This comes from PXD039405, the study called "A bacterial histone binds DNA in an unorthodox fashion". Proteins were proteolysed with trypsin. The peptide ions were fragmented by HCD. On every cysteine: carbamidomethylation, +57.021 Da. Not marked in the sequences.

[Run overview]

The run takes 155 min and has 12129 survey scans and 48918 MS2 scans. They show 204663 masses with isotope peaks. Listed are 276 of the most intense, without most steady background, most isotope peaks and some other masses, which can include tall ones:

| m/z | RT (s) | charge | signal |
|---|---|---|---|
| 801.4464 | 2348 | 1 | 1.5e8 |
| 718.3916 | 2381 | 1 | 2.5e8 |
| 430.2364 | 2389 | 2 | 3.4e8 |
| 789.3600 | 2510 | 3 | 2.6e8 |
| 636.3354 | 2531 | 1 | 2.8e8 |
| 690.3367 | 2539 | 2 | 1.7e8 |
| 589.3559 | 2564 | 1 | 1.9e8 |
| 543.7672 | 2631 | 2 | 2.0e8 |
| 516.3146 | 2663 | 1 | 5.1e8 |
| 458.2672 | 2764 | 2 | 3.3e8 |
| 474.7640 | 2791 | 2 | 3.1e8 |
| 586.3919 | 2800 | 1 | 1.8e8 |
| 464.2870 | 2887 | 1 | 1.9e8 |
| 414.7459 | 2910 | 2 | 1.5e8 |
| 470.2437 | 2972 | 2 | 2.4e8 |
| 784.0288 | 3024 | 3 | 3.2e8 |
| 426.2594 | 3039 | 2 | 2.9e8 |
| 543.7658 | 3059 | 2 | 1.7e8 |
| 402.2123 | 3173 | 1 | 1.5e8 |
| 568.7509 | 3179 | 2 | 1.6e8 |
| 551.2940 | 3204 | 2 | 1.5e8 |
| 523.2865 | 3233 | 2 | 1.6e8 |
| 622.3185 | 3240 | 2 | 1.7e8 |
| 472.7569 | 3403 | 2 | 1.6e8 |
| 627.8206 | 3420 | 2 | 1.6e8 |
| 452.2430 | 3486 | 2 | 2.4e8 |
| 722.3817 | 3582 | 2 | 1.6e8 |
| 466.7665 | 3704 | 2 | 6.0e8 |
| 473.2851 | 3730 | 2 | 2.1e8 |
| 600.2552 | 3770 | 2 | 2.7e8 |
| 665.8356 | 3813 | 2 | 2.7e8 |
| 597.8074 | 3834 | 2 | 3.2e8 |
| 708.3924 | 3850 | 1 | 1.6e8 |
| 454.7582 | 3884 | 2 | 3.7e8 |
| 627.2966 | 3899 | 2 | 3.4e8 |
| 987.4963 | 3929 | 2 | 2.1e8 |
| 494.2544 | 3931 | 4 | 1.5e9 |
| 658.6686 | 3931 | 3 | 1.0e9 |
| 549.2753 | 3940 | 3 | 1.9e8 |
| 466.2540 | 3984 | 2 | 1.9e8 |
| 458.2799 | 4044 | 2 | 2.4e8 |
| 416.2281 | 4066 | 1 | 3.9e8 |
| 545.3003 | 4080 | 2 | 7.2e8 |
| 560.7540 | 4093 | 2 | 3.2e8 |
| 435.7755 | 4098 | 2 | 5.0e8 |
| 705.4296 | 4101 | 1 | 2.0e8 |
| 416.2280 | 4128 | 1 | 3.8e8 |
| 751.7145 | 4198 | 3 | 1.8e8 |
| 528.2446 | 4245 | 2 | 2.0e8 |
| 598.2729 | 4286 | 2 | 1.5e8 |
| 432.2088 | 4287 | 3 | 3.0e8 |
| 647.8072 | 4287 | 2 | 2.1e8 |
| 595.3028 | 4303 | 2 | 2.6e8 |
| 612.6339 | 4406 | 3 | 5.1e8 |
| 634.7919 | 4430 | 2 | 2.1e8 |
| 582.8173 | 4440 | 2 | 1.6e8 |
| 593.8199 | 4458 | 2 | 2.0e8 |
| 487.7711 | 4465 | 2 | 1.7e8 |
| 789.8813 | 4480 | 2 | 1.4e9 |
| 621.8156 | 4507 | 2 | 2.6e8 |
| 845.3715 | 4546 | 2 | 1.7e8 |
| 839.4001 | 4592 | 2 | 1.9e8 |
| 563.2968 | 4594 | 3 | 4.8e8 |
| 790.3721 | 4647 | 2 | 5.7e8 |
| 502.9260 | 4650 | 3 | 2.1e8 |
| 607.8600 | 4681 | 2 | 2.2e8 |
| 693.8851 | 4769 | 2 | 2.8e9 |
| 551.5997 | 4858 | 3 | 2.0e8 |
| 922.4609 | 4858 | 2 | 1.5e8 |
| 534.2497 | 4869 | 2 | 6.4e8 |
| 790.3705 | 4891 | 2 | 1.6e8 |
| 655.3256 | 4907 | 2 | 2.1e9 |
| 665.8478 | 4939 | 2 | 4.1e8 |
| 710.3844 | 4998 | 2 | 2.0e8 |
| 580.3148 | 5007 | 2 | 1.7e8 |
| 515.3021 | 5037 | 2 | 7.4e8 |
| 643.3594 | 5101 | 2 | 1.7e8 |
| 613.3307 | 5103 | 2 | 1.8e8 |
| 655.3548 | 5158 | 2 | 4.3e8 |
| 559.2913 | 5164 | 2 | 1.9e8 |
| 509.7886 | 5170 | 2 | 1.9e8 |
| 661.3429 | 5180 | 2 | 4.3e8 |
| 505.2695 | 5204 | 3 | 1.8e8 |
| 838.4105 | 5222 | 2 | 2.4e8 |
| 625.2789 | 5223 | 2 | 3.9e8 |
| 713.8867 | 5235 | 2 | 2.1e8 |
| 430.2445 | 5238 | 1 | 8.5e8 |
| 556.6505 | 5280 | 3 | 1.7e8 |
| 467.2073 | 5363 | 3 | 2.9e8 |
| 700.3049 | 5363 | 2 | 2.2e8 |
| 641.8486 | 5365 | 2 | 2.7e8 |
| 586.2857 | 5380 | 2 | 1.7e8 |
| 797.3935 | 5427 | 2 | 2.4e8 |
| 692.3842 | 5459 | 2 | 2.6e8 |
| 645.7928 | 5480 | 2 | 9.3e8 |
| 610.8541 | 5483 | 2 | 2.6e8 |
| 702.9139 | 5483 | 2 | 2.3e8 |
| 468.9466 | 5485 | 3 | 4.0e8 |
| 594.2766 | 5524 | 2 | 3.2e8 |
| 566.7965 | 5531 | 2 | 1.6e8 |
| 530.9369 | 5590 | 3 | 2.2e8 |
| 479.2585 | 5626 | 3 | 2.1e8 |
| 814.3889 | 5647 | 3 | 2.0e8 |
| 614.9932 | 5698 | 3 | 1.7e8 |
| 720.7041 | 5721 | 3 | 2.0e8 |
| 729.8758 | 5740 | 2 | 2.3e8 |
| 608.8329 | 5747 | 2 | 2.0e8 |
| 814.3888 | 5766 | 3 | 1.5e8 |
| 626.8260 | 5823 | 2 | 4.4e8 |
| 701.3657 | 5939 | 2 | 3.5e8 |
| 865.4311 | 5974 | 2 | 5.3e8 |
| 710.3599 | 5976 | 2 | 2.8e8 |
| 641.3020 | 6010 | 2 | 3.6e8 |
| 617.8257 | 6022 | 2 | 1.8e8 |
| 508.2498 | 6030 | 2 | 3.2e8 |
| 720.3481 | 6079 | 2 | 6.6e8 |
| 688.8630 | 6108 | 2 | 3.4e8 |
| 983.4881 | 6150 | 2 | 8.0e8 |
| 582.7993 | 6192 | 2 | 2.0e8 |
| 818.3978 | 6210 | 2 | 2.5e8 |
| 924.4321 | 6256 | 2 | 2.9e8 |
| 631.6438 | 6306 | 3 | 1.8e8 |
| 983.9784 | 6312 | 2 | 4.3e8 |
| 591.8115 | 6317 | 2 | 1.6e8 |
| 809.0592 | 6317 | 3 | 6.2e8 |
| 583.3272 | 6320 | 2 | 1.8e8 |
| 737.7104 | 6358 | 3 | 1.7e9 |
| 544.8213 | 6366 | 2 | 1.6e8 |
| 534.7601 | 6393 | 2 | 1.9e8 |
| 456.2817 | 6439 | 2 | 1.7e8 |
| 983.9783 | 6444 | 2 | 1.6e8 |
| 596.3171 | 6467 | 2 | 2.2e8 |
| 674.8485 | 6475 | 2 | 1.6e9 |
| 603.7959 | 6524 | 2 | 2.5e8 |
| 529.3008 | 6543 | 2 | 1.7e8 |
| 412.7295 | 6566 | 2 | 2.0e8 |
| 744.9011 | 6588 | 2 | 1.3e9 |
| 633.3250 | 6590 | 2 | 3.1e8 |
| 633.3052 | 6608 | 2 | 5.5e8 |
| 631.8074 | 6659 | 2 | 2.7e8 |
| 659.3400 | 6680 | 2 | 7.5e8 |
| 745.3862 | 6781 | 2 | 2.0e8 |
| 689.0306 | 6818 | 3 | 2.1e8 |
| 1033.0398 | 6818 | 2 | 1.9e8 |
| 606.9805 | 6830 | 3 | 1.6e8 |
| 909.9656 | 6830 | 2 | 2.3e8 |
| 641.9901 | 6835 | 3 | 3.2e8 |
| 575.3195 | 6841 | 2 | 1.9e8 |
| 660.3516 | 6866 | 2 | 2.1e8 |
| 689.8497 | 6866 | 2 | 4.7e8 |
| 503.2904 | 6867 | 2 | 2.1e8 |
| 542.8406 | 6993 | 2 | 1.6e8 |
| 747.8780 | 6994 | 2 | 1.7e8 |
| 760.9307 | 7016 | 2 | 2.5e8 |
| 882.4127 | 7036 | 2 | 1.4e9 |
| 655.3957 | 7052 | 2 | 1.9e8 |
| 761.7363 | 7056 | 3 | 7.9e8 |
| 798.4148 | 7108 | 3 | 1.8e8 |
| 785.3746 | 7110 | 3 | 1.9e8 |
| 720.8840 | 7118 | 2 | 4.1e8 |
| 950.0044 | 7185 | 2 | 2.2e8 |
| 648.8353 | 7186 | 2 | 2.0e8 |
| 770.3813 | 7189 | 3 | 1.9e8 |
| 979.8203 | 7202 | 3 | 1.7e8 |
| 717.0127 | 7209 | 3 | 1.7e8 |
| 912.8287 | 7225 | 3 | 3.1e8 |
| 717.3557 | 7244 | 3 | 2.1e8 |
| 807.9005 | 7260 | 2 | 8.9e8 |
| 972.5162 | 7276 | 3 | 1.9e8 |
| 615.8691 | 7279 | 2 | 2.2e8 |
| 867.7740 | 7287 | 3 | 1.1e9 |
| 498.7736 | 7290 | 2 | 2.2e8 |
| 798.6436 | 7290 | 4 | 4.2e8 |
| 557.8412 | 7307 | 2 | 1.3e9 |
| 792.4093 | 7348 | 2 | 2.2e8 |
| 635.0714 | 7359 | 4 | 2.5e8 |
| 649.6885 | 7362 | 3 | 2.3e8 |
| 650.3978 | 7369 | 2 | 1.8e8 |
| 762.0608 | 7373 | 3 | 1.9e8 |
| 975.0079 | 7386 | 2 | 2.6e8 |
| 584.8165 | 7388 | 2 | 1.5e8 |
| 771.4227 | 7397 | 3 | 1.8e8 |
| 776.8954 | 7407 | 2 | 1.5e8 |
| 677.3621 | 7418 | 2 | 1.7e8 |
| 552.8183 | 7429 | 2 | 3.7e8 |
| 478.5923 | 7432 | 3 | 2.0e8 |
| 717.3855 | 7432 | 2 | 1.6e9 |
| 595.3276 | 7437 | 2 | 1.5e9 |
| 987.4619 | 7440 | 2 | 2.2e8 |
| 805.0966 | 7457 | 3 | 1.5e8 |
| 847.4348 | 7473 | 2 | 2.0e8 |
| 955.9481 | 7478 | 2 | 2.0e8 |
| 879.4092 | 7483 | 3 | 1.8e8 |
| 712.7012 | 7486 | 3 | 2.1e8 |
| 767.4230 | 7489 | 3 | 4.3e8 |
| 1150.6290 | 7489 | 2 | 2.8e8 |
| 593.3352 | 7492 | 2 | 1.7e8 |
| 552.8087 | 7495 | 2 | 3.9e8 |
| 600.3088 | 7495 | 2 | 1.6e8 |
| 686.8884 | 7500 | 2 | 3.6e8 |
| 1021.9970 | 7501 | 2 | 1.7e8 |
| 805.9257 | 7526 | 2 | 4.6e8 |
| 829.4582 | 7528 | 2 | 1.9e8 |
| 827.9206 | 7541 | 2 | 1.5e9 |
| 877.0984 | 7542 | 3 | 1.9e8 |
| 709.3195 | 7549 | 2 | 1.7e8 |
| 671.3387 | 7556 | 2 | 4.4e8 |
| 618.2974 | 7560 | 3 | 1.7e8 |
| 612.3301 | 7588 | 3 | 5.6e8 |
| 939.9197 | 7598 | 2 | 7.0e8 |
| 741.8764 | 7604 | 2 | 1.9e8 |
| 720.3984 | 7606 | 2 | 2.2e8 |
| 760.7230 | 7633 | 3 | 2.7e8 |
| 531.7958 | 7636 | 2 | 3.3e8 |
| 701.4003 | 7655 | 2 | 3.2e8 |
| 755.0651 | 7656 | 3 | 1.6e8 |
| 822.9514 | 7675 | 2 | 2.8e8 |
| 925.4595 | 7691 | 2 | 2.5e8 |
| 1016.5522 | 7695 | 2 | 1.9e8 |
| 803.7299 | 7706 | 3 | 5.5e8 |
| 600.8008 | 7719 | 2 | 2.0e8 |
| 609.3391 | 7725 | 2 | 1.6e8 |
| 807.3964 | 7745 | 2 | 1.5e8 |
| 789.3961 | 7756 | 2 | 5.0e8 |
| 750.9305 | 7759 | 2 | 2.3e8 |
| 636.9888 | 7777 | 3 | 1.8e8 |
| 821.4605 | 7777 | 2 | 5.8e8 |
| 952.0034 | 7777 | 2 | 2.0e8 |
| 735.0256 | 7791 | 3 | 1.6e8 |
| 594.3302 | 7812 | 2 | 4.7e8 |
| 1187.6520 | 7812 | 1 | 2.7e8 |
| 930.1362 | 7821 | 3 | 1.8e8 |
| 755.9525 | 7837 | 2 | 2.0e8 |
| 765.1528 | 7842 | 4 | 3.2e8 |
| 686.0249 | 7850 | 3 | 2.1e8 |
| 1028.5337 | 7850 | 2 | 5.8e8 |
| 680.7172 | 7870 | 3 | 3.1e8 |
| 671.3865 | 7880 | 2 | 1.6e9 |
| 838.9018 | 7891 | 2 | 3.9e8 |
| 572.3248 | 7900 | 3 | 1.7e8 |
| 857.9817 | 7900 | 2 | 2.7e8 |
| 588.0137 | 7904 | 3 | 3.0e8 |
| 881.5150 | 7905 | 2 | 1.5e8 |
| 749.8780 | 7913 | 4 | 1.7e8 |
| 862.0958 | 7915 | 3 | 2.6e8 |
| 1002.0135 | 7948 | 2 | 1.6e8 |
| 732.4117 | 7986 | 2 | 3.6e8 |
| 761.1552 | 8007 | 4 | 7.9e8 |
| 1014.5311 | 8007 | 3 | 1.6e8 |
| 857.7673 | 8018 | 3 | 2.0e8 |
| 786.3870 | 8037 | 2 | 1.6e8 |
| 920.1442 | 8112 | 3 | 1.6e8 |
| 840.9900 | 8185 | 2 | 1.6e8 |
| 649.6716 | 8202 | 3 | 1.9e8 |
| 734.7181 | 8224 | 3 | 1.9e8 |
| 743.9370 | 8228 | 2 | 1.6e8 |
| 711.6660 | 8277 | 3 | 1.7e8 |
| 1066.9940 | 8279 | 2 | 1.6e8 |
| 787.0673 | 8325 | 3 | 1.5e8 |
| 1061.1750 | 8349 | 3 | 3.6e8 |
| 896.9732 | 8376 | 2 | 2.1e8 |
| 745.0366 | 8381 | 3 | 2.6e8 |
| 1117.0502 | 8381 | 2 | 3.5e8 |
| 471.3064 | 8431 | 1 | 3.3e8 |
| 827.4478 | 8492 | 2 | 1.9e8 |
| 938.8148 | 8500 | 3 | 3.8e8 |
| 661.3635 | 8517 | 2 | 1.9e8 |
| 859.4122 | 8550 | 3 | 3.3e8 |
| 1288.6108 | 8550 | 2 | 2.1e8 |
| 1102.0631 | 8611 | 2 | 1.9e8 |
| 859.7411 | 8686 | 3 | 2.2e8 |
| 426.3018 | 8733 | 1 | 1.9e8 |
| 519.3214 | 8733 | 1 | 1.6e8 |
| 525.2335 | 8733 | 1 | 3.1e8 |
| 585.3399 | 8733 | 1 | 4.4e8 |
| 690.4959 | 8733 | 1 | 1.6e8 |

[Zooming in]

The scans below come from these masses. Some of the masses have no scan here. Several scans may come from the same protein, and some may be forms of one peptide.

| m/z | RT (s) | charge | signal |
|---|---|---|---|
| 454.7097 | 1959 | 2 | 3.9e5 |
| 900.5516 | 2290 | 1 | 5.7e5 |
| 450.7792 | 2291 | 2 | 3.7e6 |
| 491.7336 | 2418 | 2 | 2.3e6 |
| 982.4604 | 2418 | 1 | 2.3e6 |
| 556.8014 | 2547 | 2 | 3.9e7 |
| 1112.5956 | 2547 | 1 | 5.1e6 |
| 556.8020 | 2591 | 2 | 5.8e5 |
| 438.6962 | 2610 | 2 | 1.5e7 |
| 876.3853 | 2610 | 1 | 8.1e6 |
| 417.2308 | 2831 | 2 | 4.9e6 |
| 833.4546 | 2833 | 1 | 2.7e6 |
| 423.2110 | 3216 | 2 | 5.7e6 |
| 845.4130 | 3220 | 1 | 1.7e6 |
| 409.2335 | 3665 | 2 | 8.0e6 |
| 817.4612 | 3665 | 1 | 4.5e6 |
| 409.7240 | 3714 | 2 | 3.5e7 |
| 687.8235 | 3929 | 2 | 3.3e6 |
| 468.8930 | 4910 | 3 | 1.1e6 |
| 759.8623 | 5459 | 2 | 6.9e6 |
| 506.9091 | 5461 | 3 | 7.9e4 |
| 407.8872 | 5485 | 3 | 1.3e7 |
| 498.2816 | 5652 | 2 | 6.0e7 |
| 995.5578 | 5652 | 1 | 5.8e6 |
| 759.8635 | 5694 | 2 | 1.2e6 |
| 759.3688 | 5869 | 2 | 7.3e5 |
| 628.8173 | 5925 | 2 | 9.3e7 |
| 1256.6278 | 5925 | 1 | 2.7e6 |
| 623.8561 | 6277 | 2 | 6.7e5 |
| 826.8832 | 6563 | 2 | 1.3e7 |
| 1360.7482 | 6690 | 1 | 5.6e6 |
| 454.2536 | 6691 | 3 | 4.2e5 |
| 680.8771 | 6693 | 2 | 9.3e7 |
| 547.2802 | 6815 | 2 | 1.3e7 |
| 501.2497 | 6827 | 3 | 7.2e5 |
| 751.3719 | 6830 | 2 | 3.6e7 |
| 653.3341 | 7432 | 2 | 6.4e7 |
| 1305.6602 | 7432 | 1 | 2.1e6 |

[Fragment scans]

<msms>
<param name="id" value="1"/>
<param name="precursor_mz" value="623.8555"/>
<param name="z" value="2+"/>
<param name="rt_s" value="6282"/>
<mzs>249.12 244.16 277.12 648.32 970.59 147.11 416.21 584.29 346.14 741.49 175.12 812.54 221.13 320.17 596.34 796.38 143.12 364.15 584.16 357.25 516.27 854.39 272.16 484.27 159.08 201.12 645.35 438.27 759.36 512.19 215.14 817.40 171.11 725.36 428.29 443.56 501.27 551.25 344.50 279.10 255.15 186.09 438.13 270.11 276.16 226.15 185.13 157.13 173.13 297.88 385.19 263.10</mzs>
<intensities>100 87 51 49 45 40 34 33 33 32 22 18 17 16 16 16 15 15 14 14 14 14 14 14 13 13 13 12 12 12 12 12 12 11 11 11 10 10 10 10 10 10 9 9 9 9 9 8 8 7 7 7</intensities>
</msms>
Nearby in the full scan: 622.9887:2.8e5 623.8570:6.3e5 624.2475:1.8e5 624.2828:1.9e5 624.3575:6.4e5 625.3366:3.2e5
Rank 1: FESAAGLTIIPK 0.99
From: ABC-type Dipeptide transport protein, periplasmic (dppA, Q6MQU9)
Annotation: a_2 at 249.12 | y_2 at 244.16 | b_2 at 277.12 | y_10 at 970.59 | y_1 at 147.11 | b_3-H2O at 346.14 | y_7 at 741.49 | y_8 at 812.54 | GL-CO internal at 143.12 | b_3 at 364.15 | y_3 at 357.25 | GLT internal at 272.16 | SA internal at 159.08 | b_8-H2O at 759.36 | LT internal at 215.14 | GL internal at 171.11 | y_2-H2O at 226.15

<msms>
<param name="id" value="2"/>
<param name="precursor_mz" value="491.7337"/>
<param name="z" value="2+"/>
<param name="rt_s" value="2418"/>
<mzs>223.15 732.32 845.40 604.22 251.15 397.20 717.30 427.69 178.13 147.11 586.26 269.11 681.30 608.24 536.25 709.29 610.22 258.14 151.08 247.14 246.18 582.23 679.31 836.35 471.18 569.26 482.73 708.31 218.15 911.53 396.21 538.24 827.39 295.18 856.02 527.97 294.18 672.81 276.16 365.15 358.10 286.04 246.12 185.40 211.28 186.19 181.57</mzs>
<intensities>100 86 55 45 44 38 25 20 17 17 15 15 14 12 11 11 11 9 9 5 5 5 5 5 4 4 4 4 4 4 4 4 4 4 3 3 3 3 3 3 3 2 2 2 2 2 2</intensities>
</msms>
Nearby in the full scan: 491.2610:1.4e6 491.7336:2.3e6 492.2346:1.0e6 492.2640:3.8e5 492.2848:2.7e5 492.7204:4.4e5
Rank 1: HIYGDVEK + a sodium ion in place of a proton (+21.982 Da) (site open) 0.90
From: ABC-type Dipeptide transport protein, periplasmic (dppA, Q6MQU9)
Annotation: a_2 at 223.15 | y_6 at 732.32 | y_7 at 845.40 | b_2 at 251.15 | y_3 at 397.20 | y_1 at 147.11 | b_5 at 586.26 | b_7 at 836.35 | y_5 at 569.26 | precursor-H2O^2 at 482.73 | y_7-H2O at 827.39

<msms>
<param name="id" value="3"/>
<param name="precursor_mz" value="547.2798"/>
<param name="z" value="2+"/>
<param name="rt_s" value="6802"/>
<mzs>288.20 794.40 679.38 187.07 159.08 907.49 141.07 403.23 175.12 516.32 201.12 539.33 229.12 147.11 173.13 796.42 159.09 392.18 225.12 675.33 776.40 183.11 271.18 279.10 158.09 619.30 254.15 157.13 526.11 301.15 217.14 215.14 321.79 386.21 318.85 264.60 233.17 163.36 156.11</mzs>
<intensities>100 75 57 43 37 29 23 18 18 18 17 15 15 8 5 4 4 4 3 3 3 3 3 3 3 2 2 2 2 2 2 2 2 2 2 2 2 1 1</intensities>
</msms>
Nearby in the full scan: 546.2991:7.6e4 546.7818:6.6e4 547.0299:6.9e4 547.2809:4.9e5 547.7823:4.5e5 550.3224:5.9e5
Rank 1: GELDYLDLR 0.50 or GELDYIDLR 0.50
The sequence fits with Ile and with Leu.
From: ABC-type Dipeptide transport protein, periplasmic (dppA, Q6MQU9)
Annotation for the leading candidate: y_2 at 288.20 | y_6 at 794.40 | y_5 at 679.38 | b_2 at 187.07 | a_2 at 159.08 | y_7 at 907.49 | y_3 at 403.23 | y_1 at 175.12 | y_4 at 516.32 | LD-CO internal at 201.12 | LD internal at 229.12 | LDY internal at 392.18 | y_6-H2O at 776.40 | y_2-NH3 at 271.18 | DY internal at 279.10 | y_1-NH3 at 158.09 | y_3-NH3 at 386.21

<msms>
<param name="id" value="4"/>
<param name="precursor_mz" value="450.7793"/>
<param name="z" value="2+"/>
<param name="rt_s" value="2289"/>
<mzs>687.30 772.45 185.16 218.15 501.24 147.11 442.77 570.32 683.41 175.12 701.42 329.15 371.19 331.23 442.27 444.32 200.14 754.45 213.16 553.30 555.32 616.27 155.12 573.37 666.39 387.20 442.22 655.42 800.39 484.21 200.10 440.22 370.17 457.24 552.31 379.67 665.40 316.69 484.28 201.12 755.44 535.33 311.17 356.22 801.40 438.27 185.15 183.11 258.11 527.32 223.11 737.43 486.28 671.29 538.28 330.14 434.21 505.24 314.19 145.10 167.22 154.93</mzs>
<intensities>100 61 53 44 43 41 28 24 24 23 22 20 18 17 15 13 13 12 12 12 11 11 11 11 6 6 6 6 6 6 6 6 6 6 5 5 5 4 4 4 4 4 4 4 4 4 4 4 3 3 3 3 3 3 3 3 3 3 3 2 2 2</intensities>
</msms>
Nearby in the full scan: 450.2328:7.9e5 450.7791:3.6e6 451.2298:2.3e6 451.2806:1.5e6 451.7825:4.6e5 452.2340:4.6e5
Rank 1: KAQELLAK 0.99
From: ABC-type Dipeptide transport protein, periplasmic (dppA, Q6MQU9)
Annotation: y_7 at 772.45 | y_2 at 218.15 | y_1 at 147.11 | b_5 at 570.32 | b_6 at 683.41 | y_6 at 701.42 | AQE internal at 329.15 | QEL internal at 371.19 | y_3 at 331.23 | precursor-NH3^2 at 442.27 | y_4 at 444.32 | b_2 at 200.14 | b_7 at 754.45 | b_5-NH3 at 553.30 | y_5 at 573.37 | b_6-NH3 at 666.39 | a_6 at 655.42 | AQ internal at 200.10 | b_4-NH3 at 440.22 | b_4 at 457.24 | b_5-H2O at 552.31 | b_6-H2O at 665.40 | QELL internal at 484.28 | y_2-NH3 at 201.12 | y_7-NH3 at 755.44 | b_3-NH3 at 311.17 | ELL internal at 356.22 | b_2-NH3 at 183.11 | QE internal at 258.11 | b_7-NH3 at 737.43

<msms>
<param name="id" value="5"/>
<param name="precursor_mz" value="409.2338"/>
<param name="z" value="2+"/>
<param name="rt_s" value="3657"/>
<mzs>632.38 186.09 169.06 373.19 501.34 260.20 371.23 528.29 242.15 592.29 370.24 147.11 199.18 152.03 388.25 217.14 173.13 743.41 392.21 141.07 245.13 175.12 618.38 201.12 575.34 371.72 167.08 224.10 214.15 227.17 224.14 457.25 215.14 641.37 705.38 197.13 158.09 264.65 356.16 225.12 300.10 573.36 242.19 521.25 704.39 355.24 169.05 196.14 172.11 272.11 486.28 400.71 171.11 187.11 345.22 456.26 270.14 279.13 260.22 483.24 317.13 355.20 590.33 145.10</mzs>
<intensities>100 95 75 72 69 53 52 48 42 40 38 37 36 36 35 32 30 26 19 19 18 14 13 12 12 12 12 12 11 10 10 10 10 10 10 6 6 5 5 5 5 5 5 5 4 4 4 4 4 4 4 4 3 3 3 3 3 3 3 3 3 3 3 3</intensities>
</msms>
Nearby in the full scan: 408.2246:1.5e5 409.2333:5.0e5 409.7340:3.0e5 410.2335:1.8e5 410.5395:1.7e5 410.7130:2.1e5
Rank 1: GQMIQLK 0.99
From: ABC-type Dipeptide transport protein, periplasmic (dppA, Q6MQU9)
Annotation: y_5 at 632.38 | b_2 at 186.09 | b_2-NH3 at 169.06 | QMI internal at 373.19 | y_4 at 501.34 | y_2 at 260.20 | y_3-NH3 at 371.23 | IQ internal at 242.15 | y_3-H2O at 370.24 | y_1 at 147.11 | y_3 at 388.25 | MI-CO internal at 217.14 | y_6-NH3 at 743.41 | MI internal at 245.13 | IQ-CO internal at 214.15 | a_2 at 158.09 | b_3-NH3 at 300.10 | y_2-H2O at 242.19 | IQL internal at 355.24 | b_3 at 317.13

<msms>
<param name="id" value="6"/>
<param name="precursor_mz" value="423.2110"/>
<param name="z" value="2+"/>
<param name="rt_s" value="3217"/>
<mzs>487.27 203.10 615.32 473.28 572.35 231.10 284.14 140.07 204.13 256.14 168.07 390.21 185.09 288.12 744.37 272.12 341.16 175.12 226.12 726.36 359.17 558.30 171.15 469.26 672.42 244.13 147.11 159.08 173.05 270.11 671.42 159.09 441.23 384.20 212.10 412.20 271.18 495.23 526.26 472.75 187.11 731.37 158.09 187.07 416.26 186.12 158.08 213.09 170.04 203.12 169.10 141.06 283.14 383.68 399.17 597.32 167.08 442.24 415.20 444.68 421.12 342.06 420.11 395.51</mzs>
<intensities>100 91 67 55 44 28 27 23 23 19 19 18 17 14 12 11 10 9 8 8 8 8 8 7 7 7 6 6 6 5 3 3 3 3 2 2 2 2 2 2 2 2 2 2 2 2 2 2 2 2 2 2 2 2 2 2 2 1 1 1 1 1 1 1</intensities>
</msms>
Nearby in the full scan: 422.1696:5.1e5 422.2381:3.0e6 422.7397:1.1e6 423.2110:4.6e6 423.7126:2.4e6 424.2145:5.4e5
Rank 1: TEGAPWGK 0.99
From: ABC-type Dipeptide transport protein, periplasmic (dppA, Q6MQU9)
Annotation: y_4 at 487.27 | a_2 at 203.10 | y_6 at 615.32 | b_2 at 231.10 | PW internal at 284.14 | y_2 at 204.13 | PW-CO internal at 256.14 | y_3 at 390.21 | b_3 at 288.12 | y_7 at 744.37 | PWG internal at 341.16 | GAP internal at 226.12 | y_7-H2O at 726.36 | y_5 at 558.30 | y_4-H2O at 469.26 | y_4^2 at 244.13 | y_1 at 147.11 | EG-CO internal at 159.08 | b_3-H2O at 270.11 | imm(W) at 159.09 | GAPW internal at 412.20 | y_2-NH3 at 187.11 | EG internal at 187.07 | y_2-H2O at 186.12 | b_2-H2O at 213.09 | AP internal at 169.10
Further peaks fit a co-eluting peptide: GDVVGQIR, 2+, precursor 422.24. Ions: b_2 at 173.05 | y_1 at 175.12 | b_3 at 272.12 | y_3 at 416.26 | y_4 at 473.28 | y_5 at 572.35 | y_6 at 671.42

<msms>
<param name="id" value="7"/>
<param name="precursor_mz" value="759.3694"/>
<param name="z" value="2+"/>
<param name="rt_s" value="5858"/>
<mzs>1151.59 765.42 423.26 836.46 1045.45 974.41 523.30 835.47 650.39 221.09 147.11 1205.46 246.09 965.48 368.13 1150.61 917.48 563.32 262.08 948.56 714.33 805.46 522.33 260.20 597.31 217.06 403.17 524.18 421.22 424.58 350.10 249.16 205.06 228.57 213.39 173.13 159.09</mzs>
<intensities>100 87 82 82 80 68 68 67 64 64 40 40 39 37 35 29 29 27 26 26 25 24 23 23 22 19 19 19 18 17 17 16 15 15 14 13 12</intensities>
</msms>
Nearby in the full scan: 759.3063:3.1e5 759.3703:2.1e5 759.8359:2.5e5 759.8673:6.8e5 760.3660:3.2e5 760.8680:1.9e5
Rank 1: YGM(+15.99)SDLANGAVYIK 0.99
From: ABC-type Dipeptide transport protein, periplasmic (dppA, Q6MQU9)
Annotation: y_3 at 423.26 | y_8 at 835.47 | y_6 at 650.39 | b_2 at 221.09 | y_1 at 147.11 | b_3 at 368.13 | y_11 at 1150.61 | y_9 at 948.56 | y_4 at 522.33 | y_2 at 260.20 | M(+15.99)SD internal at 350.10

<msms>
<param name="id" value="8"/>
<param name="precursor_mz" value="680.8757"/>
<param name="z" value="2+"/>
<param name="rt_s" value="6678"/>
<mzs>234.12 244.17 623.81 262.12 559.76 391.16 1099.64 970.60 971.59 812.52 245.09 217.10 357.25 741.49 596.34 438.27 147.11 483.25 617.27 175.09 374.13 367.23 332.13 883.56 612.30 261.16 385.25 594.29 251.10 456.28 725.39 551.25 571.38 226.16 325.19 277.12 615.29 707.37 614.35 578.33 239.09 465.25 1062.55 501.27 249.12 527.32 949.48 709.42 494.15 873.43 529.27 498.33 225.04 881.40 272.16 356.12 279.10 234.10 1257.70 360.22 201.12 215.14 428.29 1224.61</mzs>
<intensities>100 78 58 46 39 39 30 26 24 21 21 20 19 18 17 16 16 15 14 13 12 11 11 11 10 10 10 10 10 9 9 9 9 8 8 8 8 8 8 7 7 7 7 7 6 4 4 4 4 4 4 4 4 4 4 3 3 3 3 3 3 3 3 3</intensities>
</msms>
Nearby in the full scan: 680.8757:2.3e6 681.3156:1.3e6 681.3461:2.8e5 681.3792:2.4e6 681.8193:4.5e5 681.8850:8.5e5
Compared with scan 1, the neutral mass is about 114.04 Da heavier. Shared peaks include scan 1's y_1, y_2, y_3, y_7, y_8 and y_10. Moved by the same mass: that scan's b_2 to 391.16 (b_3 here).
Rank 1: NFESAAGLTIIPK 0.99
From: ABC-type Dipeptide transport protein, periplasmic (dppA, Q6MQU9)
Annotation: a_2 at 234.12 | y_2 at 244.17 | b_2 at 262.12 | b_3 at 391.16 | y_11 at 1099.64 | y_10 at 970.60 | y_8 at 812.52 | b_2-NH3 at 245.09 | y_3 at 357.25 | y_7 at 741.49 | y_1 at 147.11 | b_3-NH3 at 374.13 | y_9 at 883.56 | GLTI internal at 385.25 | y_5 at 571.38 | y_2-H2O at 226.16 | FE internal at 277.12 | FE-CO internal at 249.12 | GLT internal at 272.16 | LT internal at 215.14

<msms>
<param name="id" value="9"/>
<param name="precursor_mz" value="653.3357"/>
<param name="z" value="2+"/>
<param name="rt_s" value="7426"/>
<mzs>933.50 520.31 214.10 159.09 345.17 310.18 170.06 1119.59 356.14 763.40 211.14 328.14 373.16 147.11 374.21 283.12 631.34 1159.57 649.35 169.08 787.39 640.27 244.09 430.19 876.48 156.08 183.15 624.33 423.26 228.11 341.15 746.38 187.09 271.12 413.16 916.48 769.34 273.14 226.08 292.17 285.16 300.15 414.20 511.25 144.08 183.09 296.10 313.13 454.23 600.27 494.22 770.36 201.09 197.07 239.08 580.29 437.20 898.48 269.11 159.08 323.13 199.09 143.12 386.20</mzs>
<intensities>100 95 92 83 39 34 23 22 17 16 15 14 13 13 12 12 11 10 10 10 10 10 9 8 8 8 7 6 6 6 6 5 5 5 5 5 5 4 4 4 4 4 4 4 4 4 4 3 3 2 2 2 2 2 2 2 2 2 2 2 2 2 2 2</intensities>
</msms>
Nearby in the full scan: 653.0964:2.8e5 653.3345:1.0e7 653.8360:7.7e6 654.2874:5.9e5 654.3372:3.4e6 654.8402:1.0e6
Rank 1: WWGLNEPLYK 0.99
From: ABC-type Dipeptide transport protein, periplasmic (dppA, Q6MQU9)
Annotation: y_8 at 933.50 | y_4 at 520.31 | imm(W) at 159.09 | a_2 at 345.17 | y_2 at 310.18 | y_9 at 1119.59 | y_6 at 763.40 | PL internal at 211.14 | b_2 at 373.16 | y_1 at 147.11 | PLY internal at 374.21 | y_5-H2O at 631.34 | y_5 at 649.35 | b_3 at 430.19 | y_7 at 876.48 | PL-CO internal at 183.15 | y_3 at 423.26 | NEP internal at 341.15 | y_6-NH3 at 746.38 | y_8-NH3 at 916.48 | b_6-NH3 at 769.34 | y_2-H2O at 292.17 | GLN internal at 285.16 | GLNE internal at 414.20 | LNEP internal at 454.23 | NEP-H2O internal at 323.13

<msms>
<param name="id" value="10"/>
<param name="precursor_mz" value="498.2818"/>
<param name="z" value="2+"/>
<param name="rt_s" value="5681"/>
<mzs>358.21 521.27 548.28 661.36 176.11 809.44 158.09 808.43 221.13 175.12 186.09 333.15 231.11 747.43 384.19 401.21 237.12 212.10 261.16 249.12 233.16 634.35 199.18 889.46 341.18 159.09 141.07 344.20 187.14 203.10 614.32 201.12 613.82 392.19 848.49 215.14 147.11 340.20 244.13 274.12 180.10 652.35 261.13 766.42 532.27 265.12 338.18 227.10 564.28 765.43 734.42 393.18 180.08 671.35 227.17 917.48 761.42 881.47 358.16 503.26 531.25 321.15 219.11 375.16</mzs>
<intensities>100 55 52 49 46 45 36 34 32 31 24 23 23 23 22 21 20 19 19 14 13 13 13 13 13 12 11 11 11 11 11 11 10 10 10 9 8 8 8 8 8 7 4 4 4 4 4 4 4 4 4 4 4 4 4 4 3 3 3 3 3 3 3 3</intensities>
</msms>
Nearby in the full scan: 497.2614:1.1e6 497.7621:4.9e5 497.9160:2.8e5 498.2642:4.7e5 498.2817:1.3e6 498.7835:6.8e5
Rank 1: FTLIYPNK 0.99
From: ABC-type Dipeptide transport protein, periplasmic (dppA, Q6MQU9)
Annotation: y_3 at 358.21 | y_4 at 521.27 | a_2 at 221.13 | b_2-H2O at 231.11 | y_6 at 747.43 | y_2 at 261.16 | b_2 at 249.12 | y_5 at 634.35 | y_3-NH3 at 341.18 | b_3-H2O at 344.20 | y_7 at 848.49 | y_1 at 147.11 | y_3-H2O at 340.20 | y_2-NH3 at 244.13 | y_4-H2O at 503.26 | YPN internal at 375.16

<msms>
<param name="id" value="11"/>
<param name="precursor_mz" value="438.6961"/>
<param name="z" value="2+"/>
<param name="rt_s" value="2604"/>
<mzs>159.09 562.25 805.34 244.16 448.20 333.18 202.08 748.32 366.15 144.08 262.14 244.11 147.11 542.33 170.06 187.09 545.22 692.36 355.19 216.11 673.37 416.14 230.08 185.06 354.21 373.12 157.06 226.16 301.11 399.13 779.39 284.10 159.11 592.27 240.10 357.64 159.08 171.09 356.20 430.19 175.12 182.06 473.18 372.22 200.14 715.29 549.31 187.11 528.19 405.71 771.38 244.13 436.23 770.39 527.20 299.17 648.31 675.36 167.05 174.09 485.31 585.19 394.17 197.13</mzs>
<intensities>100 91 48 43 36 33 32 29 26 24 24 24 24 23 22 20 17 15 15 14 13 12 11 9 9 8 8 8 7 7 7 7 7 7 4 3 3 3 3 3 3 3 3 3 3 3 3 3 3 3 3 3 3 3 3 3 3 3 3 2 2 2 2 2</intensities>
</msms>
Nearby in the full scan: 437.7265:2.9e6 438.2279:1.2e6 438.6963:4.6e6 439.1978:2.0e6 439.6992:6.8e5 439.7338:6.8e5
Rank 1: AGWNDADK 0.99
From: ABC-type Dipeptide transport protein, periplasmic (dppA, Q6MQU9)
Annotation: imm(W) at 159.09 | y_5 at 562.25 | y_7 at 805.34 | y_4 at 448.20 | y_3 at 333.18 | ND-CO internal at 202.08 | y_6 at 748.32 | y_6-NH3^2 at 366.15 | y_2 at 262.14 | GW internal at 244.11 | y_1 at 147.11 | y_5-NH3 at 545.22 | GW-CO internal at 216.11 | NDAD internal at 416.14 | ND internal at 230.08 | NDA internal at 301.11 | y_4-H2O at 430.19 | y_2-H2O at 244.13 | y_7-H2O^2 at 394.17

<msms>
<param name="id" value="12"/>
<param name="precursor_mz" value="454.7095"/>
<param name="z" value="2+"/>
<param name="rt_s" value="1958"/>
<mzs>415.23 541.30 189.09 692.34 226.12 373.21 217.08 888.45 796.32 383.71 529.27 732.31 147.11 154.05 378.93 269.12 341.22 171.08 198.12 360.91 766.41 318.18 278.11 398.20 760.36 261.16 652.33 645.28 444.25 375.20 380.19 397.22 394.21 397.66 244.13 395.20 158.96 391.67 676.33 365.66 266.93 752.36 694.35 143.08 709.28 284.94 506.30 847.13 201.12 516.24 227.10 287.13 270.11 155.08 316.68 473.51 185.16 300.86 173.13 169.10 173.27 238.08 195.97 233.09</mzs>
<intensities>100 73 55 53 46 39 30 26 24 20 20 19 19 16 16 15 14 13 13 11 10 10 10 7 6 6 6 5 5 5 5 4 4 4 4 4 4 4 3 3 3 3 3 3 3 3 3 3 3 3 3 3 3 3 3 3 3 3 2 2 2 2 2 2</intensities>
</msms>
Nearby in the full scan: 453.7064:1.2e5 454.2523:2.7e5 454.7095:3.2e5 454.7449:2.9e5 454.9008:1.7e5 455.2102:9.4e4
Rank 1: SEYNPGNK 0.99
From: ABC-type Dipeptide transport protein, periplasmic (dppA, Q6MQU9)
Annotation: y_4 at 415.23 | a_2 at 189.09 | y_6 at 692.34 | b_2 at 217.08 | y_5 at 529.27 | y_1 at 147.11 | NPG internal at 269.12 | y_3 at 318.18 | y_4-NH3 at 398.20 | y_2 at 261.16 | y_4-H2O at 397.22 | y_2-NH3 at 244.13

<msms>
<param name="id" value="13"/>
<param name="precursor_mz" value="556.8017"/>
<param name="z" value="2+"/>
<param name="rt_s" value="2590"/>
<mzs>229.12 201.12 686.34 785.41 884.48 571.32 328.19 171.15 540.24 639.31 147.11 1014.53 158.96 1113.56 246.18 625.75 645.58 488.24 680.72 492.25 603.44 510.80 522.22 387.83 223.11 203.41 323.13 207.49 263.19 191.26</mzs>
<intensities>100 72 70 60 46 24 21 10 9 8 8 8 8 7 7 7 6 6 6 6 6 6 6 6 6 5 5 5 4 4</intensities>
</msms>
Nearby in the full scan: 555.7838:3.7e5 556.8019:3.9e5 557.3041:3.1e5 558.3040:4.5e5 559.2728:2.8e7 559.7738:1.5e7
Rank 1: VEVVDSHTVK 0.99
From: ABC-type Dipeptide transport protein, periplasmic (dppA, Q6MQU9)
Annotation: b_2 at 229.12 | a_2 at 201.12 | y_6 at 686.34 | y_7 at 785.41 | y_8 at 884.48 | y_5 at 571.32 | b_3 at 328.19 | y_1 at 147.11 | y_2 at 246.18

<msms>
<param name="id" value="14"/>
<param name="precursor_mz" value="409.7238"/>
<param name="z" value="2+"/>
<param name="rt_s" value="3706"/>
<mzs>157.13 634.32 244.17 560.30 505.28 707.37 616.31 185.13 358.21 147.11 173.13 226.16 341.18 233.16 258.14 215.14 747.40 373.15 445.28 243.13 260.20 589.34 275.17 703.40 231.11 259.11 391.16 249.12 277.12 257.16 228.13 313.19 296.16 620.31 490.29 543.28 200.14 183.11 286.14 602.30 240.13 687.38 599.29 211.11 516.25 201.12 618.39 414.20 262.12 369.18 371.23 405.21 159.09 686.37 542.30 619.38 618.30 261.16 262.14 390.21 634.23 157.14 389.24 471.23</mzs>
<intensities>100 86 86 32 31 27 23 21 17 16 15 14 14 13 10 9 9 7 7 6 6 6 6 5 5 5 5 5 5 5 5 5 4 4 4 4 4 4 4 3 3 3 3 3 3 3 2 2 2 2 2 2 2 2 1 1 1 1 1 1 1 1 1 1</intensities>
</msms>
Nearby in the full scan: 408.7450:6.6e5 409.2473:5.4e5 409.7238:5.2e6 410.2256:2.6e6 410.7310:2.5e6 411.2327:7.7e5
Rank 1: ALEFNPK 0.99
From: ABC-type Dipeptide transport protein, periplasmic (dppA, Q6MQU9)
Annotation: a_2 at 157.13 | y_5 at 634.32 | y_2 at 244.17 | y_4 at 505.28 | y_5-H2O at 616.31 | b_2 at 185.13 | y_3 at 358.21 | y_1 at 147.11 | y_2-H2O at 226.16 | y_3-NH3 at 341.18 | LE-CO internal at 215.14 | y_6 at 747.40 | EFN-H2O internal at 373.15 | LE internal at 243.13 | EF-H2O internal at 259.11 | EFN internal at 391.16 | EF-CO internal at 249.12 | EF internal at 277.12 | b_3-H2O at 296.16 | FN internal at 262.12

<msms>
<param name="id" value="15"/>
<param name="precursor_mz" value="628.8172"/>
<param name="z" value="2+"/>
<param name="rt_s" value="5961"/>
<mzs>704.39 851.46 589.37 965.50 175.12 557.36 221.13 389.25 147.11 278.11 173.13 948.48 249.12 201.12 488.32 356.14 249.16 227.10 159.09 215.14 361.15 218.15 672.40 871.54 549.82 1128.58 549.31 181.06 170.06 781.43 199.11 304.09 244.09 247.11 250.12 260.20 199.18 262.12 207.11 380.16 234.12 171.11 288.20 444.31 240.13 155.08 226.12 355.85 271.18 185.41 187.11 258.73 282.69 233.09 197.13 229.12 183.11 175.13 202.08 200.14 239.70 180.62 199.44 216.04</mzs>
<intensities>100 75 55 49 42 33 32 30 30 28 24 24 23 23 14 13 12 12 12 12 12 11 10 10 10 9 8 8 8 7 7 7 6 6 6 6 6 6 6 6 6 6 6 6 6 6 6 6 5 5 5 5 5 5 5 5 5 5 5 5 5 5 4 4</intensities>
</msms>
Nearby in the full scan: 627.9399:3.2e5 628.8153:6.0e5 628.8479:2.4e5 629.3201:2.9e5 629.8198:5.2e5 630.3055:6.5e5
Rank 1: GAYNFDTVTLR 0.99
From: ABC-type Dipeptide transport protein, periplasmic (dppA, Q6MQU9)
Annotation: y_6 at 704.39 | y_7 at 851.46 | y_5 at 589.37 | y_8 at 965.50 | y_1 at 175.12 | y_3 at 389.25 | YN internal at 278.11 | TV-CO internal at 173.13 | y_8-NH3 at 948.48 | TV internal at 201.12 | y_4 at 488.32 | TL internal at 215.14 | y_9 at 1128.58 | NF internal at 262.12 | NF-CO internal at 234.12 | y_2 at 288.20 | y_2-NH3 at 271.18 | TL-H2O internal at 197.13 | TV-H2O internal at 183.11

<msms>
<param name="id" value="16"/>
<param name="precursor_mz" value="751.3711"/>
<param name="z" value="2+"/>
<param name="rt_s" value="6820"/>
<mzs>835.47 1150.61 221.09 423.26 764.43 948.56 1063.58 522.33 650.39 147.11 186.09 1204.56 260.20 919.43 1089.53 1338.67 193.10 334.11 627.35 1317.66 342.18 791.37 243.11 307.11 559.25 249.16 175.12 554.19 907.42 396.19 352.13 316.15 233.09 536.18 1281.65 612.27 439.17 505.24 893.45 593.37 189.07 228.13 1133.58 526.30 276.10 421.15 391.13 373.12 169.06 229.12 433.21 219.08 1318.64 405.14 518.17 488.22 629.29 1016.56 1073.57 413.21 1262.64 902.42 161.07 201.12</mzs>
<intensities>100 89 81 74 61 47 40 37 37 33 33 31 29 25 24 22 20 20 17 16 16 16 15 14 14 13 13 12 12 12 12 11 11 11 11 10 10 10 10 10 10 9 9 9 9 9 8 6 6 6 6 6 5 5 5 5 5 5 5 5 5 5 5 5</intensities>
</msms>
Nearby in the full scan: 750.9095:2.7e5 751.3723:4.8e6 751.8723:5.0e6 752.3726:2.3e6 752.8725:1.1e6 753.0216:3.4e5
Compared with scan 7, the neutral mass is about 16.00 Da lighter. Recurring here: that scan's y_1, y_2, y_3, y_4, y_6, y_8, y_9 and y_11. Moved by the same mass: that scan's b_3 to 352.13.
Rank 1: YGMSDLANGAVYIK 0.99
From: ABC-type Dipeptide transport protein, periplasmic (dppA, Q6MQU9)
Annotation: y_8 at 835.47 | y_11 at 1150.61 | b_2 at 221.09 | y_3 at 423.26 | y_7 at 764.43 | y_9 at 948.56 | y_10 at 1063.58 | y_4 at 522.33 | y_6 at 650.39 | y_1 at 147.11 | AN internal at 186.09 | y_2 at 260.20 | y_13 at 1338.67 | a_2 at 193.10 | MSD internal at 334.11 | NGAV internal at 342.18 | ANG internal at 243.11 | b_5 at 554.19 | b_3 at 352.13 | SDL internal at 316.15 | b_5-H2O at 536.18 | y_12 at 1281.65 | b_4 at 439.17 | y_5 at 593.37 | GM internal at 189.07 | GAV internal at 228.13 | y_11-NH3 at 1133.58 | GMS internal at 276.10 | b_4-H2O at 421.15 | GMSD internal at 391.13 | DL internal at 229.12 | MS internal at 219.08 | GM-CO internal at 161.07 | DL-CO internal at 201.12

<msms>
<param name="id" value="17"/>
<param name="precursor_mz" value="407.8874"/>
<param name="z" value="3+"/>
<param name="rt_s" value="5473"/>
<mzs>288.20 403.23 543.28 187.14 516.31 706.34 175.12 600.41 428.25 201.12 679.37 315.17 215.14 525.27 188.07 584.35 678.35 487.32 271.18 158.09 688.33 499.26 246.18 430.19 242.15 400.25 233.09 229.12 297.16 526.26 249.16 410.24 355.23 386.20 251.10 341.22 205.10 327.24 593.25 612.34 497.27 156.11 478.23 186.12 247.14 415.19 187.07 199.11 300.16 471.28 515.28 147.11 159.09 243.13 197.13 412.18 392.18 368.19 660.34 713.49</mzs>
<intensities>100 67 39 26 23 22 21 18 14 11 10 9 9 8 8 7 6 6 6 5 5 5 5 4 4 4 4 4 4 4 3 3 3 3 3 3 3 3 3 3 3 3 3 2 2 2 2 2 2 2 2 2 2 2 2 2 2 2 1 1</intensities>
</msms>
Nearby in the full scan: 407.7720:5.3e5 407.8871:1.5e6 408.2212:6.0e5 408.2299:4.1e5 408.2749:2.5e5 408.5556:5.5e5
Rank 1: KGELDYLDLR 0.50 or KGELDYIDLR 0.50
The sequence fits with Ile and with Leu.
From: ABC-type Dipeptide transport protein, periplasmic (dppA, Q6MQU9)
Annotation for the leading candidate: y_2 at 288.20 | y_3 at 403.23 | b_5 at 543.28 | y_4 at 516.31 | b_6 at 706.34 | y_1 at 175.12 | b_4 at 428.25 | LD-CO internal at 201.12 | y_5 at 679.37 | b_3 at 315.17 | EL-CO internal at 215.14 | b_5-H2O at 525.27 | a_6 at 678.35 | y_2-NH3 at 271.18 | y_1-NH3 at 158.09 | b_6-H2O at 688.33 | a_4 at 400.25 | LD internal at 229.12 | b_3-H2O at 297.16 | b_4-H2O at 410.24 | y_3-NH3 at 386.20 | b_2 at 186.12 | GE internal at 187.07 | GEL internal at 300.16 | a_5 at 515.28 | EL internal at 243.13 | LDY internal at 392.18

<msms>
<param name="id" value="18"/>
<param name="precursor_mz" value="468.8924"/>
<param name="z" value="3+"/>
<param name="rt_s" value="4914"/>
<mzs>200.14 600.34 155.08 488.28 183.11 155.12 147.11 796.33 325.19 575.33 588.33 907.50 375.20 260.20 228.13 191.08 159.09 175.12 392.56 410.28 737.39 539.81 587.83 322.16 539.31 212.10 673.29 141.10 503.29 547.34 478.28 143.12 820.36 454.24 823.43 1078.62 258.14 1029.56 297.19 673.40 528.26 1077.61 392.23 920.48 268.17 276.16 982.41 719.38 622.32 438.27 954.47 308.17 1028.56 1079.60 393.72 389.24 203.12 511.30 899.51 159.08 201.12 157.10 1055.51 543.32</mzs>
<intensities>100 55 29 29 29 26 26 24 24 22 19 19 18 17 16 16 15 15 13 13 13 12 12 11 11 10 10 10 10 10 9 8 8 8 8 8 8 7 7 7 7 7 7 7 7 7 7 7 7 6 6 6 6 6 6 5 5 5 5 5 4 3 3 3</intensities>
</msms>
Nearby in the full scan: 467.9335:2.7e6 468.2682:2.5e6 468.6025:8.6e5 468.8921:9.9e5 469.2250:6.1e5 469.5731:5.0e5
Rank 1: YWTMYREDLK 0.90
From: ABC-type Dipeptide transport protein, periplasmic (dppA, Q6MQU9)
Annotation: y_1 at 147.11 | y_2 at 260.20 | imm(W) at 159.09 | a_2 at 322.16 | y_6 at 823.43 | y_8^2 at 528.26 | y_7 at 954.47 | y_8 at 1055.51
Further peaks fit a co-eluting peptide: NLPGIGLHPNLEK, 3+, precursor 467.93. Ions: b_2 at 228.13 | y_2 at 276.16 | b_3 at 325.19 | y_3 at 389.24 | y_4 at 503.29 | y_5 at 600.34 | y_6 at 737.39 | b_9 at 899.51 | y_8 at 907.50 | y_10 at 1077.61

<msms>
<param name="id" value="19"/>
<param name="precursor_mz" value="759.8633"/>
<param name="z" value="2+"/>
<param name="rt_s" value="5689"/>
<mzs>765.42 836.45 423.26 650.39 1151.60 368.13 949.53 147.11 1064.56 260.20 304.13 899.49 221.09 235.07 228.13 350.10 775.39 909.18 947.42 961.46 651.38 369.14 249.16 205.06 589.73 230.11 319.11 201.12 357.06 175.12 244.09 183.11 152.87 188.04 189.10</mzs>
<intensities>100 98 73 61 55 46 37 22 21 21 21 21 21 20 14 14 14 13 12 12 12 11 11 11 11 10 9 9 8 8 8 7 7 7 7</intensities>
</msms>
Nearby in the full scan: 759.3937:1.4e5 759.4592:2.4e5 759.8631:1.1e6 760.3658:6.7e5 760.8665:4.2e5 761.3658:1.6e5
Relative to scan 7, this peptide measures about 0.99 Da heavier. The peaks in common include scan 7's b_2, b_3, y_1, y_2, y_3 and y_6. Shifted by that mass: scan 7's y_8 to 836.45, y_9 to 949.53, y_11 to 1151.60.
Rank 1: YGM(+15.99)SDLAN(+0.98)GAVYIK 0.98
From: ABC-type Dipeptide transport protein, periplasmic (dppA, Q6MQU9)
Annotation: y_7 at 765.42 | y_8 at 836.45 | y_3 at 423.26 | y_6 at 650.39 | y_11 at 1151.60 | b_3 at 368.13 | y_9 at 949.53 | y_1 at 147.11 | y_10 at 1064.56 | y_2 at 260.20 | b_3-CH4SO at 304.13 | b_2 at 221.09 | M(+15.99)S internal at 235.07 | GAV internal at 228.13 | M(+15.99)SD internal at 350.10 | GM(+15.99) internal at 205.06 | AN(+0.98)G internal at 244.09

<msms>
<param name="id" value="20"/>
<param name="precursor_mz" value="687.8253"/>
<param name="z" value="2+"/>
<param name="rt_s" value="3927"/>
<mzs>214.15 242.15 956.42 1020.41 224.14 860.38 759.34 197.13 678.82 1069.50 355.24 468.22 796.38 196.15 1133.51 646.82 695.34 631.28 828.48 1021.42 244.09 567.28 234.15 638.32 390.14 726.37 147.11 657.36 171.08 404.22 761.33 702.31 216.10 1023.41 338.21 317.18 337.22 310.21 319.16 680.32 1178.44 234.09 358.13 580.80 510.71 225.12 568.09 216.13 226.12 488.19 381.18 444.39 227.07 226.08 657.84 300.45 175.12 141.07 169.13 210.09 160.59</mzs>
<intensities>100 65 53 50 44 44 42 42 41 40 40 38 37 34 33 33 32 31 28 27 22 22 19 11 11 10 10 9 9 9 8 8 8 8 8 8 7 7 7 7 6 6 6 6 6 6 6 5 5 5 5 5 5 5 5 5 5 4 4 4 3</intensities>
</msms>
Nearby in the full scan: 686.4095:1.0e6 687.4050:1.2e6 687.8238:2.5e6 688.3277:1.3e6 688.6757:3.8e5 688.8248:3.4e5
Rank 1: QLICTGAYSM(+15.99)SK 0.99
From: ABC-type Dipeptide transport protein, periplasmic (dppA, Q6MQU9)
Annotation: a_2 at 214.15 | b_2 at 242.15 | y_9-CH4SO at 956.42 | y_9 at 1020.41 | b_2-H2O at 224.14 | y_8 at 860.38 | y_7 at 759.34 | precursor-H2O^2 at 678.82 | y_10-CH4SO at 1069.50 | b_3 at 355.24 | y_4 at 468.22 | y_8-CH4SO at 796.38 | y_10 at 1133.51 | y_7-CH4SO at 695.34 | y_5 at 631.28 | y_5-CH4SO at 567.28 | y_2 at 234.15 | y_6-CH4SO at 638.32 | CTGA internal at 390.14 | b_7-H2O at 726.37 | y_1 at 147.11 | y_4-CH4SO at 404.22 | y_6 at 702.31 | b_3-NH3 at 338.21 | y_3-CH4SO at 317.18 | b_3-H2O at 337.22 | y_9^2 at 510.71 | b_2-NH3 at 225.12 | y_2-H2O at 216.13 | y_3 at 381.18

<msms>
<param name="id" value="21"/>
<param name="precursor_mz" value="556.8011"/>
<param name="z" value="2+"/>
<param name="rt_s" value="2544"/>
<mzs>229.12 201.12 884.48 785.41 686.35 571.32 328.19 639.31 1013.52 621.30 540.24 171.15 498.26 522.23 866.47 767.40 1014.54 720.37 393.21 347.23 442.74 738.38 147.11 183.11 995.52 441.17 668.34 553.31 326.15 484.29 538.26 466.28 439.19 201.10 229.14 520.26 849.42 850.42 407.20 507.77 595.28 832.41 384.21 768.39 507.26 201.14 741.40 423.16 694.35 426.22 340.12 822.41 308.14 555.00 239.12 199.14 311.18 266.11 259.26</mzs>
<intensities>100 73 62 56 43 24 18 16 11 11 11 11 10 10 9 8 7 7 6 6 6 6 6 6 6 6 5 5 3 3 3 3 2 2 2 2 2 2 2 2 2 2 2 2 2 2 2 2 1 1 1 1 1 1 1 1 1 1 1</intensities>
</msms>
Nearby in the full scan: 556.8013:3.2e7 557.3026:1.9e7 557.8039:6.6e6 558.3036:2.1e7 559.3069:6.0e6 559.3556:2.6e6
Same precursor as scan 13. Recurring here: scan 13's b_2, b_3, y_1, y_5, y_6, y_7 and y_8.
Rank 1: VEVVDSHTVK 0.99
From: ABC-type Dipeptide transport protein, periplasmic (dppA, Q6MQU9)
Annotation: b_2 at 229.12 | a_2 at 201.12 | y_8 at 884.48 | y_7 at 785.41 | y_6 at 686.35 | y_5 at 571.32 | b_3 at 328.19 | y_9 at 1013.52 | VV-CO internal at 171.15 | y_9-H2O^2 at 498.26 | y_8-H2O at 866.47 | y_7-H2O at 767.40 | y_7^2 at 393.21 | y_3 at 347.23 | y_8^2 at 442.74 | y_1 at 147.11 | y_9-H2O at 995.52 | DSHT internal at 441.17 | y_6-H2O at 668.34 | y_5-H2O at 553.31 | SHT internal at 326.15 | y_4 at 484.29 | y_4-H2O at 466.28 | VDSH internal at 439.19 | y_7-H2O^2 at 384.21 | y_7-NH3 at 768.39 | DSH internal at 340.12 | SHT-H2O internal at 308.14 | HT internal at 239.12 | VV internal at 199.14

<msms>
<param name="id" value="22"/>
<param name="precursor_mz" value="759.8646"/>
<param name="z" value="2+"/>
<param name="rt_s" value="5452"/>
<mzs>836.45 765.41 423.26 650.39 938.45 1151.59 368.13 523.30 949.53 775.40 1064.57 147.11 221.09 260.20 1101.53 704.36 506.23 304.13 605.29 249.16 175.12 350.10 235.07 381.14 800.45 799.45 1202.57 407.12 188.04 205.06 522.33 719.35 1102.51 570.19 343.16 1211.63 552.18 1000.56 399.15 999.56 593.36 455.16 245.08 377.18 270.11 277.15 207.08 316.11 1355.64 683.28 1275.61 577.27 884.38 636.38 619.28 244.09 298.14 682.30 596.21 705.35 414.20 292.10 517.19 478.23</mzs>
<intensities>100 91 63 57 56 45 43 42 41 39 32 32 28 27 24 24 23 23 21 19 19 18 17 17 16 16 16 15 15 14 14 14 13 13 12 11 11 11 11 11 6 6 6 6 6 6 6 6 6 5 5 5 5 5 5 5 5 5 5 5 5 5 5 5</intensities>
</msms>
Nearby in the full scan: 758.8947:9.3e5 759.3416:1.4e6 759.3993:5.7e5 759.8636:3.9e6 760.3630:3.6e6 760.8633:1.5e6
Same precursor as scan 19, but 4 min earlier. Recurring here: that scan's y_2, y_3, y_6, y_7, y_8, y_9, y_10 and y_11.
Rank 1: YGM(+15.99)SDLAN(+0.98)GAVYIK 0.99
From: ABC-type Dipeptide transport protein, periplasmic (dppA, Q6MQU9)
Annotation: y_8 at 836.45 | y_7 at 765.41 | y_3 at 423.26 | y_6 at 650.39 | y_11 at 1151.59 | b_3 at 368.13 | y_9 at 949.53 | y_10 at 1064.57 | y_1 at 147.11 | b_2 at 221.09 | y_2 at 260.20 | b_3-CH4SO at 304.13 | YI-CO internal at 249.16 | M(+15.99)S internal at 235.07 | GM(+15.99)SD internal at 407.12 | GM(+15.99) internal at 205.06 | y_4 at 522.33 | b_5 at 570.19 | N(+0.98)GAV internal at 343.16 | b_5-H2O at 552.18 | y_5 at 593.36 | b_4 at 455.16 | YI internal at 277.15 | M(+15.99)S-CO internal at 207.08 | y_13 at 1355.64 | AN(+0.98)G internal at 244.09 | GM(+15.99)S internal at 292.10

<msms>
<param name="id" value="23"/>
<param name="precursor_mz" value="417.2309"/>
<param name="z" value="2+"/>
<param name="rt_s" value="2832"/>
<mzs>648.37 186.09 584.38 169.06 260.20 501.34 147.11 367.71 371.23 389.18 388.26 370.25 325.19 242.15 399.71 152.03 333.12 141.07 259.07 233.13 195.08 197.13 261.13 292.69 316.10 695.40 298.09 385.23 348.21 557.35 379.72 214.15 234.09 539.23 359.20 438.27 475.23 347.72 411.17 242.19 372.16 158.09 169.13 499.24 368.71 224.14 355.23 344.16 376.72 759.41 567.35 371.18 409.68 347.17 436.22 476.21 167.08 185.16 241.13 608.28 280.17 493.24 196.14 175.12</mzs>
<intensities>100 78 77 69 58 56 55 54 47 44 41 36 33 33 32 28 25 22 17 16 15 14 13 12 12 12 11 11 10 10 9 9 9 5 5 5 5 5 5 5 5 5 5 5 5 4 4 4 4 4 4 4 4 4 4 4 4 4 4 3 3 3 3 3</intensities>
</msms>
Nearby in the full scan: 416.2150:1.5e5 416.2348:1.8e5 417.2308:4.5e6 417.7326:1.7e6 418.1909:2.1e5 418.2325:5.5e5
Compared with scan 5, this peptide measures about 15.99 Da heavier. Shared peaks include that scan's b_2, y_1, y_2, y_3 and y_4. Moved by the same mass: that scan's b_3 to 333.12, y_5 to 648.37.
Rank 1: GQM(+15.99)IQLK 0.99
From: ABC-type Dipeptide transport protein, periplasmic (dppA, Q6MQU9)
Annotation: y_5 at 648.37 | b_2 at 186.09 | y_5-CH4SO at 584.38 | b_2-NH3 at 169.06 | y_2 at 260.20 | y_4 at 501.34 | y_1 at 147.11 | y_3-NH3 at 371.23 | QM(+15.99)I internal at 389.18 | y_3 at 388.26 | y_3-H2O at 370.25 | IQ internal at 242.15 | b_3 at 333.12 | M(+15.99)I-CO internal at 233.13 | M(+15.99)I internal at 261.13 | b_3-NH3 at 316.10 | precursor-CH4SO^2 at 385.23 | IQ-CO internal at 214.15 | y_2-H2O at 242.19 | a_2 at 158.09 | IQL internal at 355.23 | y_6-NH3 at 759.41

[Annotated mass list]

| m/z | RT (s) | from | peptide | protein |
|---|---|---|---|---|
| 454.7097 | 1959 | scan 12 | SEYNPGNK | dppA |
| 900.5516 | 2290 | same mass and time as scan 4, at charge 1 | KAQELLAK | dppA |
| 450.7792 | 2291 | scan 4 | KAQELLAK | dppA |
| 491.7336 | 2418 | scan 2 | HIYGDVEK + a sodium ion in place of a proton (+21.982 Da) (site open) | dppA |
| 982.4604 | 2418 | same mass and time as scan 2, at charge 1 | HIYGDVEK and a sodium ion in place of a proton (+21.982 Da), position not fixed by the fragments | dppA |
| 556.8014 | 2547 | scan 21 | VEVVDSHTVK | dppA |
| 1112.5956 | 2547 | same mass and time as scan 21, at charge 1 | VEVVDSHTVK | dppA |
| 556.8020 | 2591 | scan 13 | VEVVDSHTVK | dppA |
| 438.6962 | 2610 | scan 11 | AGWNDADK | dppA |
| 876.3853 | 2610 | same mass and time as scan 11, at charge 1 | AGWNDADK | dppA |
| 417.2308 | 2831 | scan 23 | GQM(+15.99)IQLK | dppA |
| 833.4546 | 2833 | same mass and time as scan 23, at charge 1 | GQM(+15.99)IQLK | dppA |
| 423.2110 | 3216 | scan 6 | TEGAPWGK | dppA |
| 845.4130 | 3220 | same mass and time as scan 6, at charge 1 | TEGAPWGK | dppA |
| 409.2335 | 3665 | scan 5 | GQMIQLK | dppA |
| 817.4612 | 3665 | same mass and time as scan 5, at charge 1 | GQMIQLK | dppA |
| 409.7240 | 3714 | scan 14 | ALEFNPK | dppA |
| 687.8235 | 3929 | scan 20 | QLICTGAYSM(+15.99)SK | dppA |
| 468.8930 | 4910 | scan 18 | YWTMYREDLK | dppA |
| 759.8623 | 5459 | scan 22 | YGM(+15.99)SDLAN(+0.98)GAVYIK | dppA |
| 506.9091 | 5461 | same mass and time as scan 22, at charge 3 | YGM(+15.99)SDLAN(+0.98)GAVYIK | dppA |
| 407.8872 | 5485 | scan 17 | KGELDYLDLR (I or L uncertain) | dppA |
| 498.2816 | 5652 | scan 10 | FTLIYPNK | dppA |
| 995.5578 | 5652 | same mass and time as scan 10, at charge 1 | FTLIYPNK | dppA |
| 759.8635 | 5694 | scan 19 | YGM(+15.99)SDLAN(+0.98)GAVYIK | dppA |
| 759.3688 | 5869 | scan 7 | YGM(+15.99)SDLANGAVYIK | dppA |
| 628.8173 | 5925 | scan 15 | GAYNFDTVTLR | dppA |
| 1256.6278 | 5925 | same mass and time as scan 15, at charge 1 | GAYNFDTVTLR | dppA |
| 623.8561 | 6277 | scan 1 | FESAAGLTIIPK | dppA |
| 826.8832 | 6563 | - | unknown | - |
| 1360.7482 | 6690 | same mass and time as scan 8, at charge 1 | NFESAAGLTIIPK | dppA |
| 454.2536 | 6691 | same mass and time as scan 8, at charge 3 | NFESAAGLTIIPK | dppA |
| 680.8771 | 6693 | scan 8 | NFESAAGLTIIPK | dppA |
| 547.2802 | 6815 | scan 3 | GELDYLDLR (I or L uncertain) | dppA |
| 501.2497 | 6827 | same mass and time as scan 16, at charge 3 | YGMSDLANGAVYIK | dppA |
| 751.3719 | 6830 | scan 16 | YGMSDLANGAVYIK | dppA |
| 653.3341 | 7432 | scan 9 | WWGLNEPLYK | dppA |
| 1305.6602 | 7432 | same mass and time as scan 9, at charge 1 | WWGLNEPLYK | dppA |

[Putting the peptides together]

- Scans 1, 2, 3, 4, 5, 6, 7, 8, 9, 10, 11, 12, 13, 14, 15, 16, 17, 18, 19, 20, 21, 22 and 23: 18 peptides of ABC-type Dipeptide transport protein, periplasmic (dppA, Q6MQU9). These scans cover residues 141-150, 160-180, 187-198, 202-208, 213-233, 247-256, 264-271, 322-366, 383-390 and 395-404 of its 540 residues.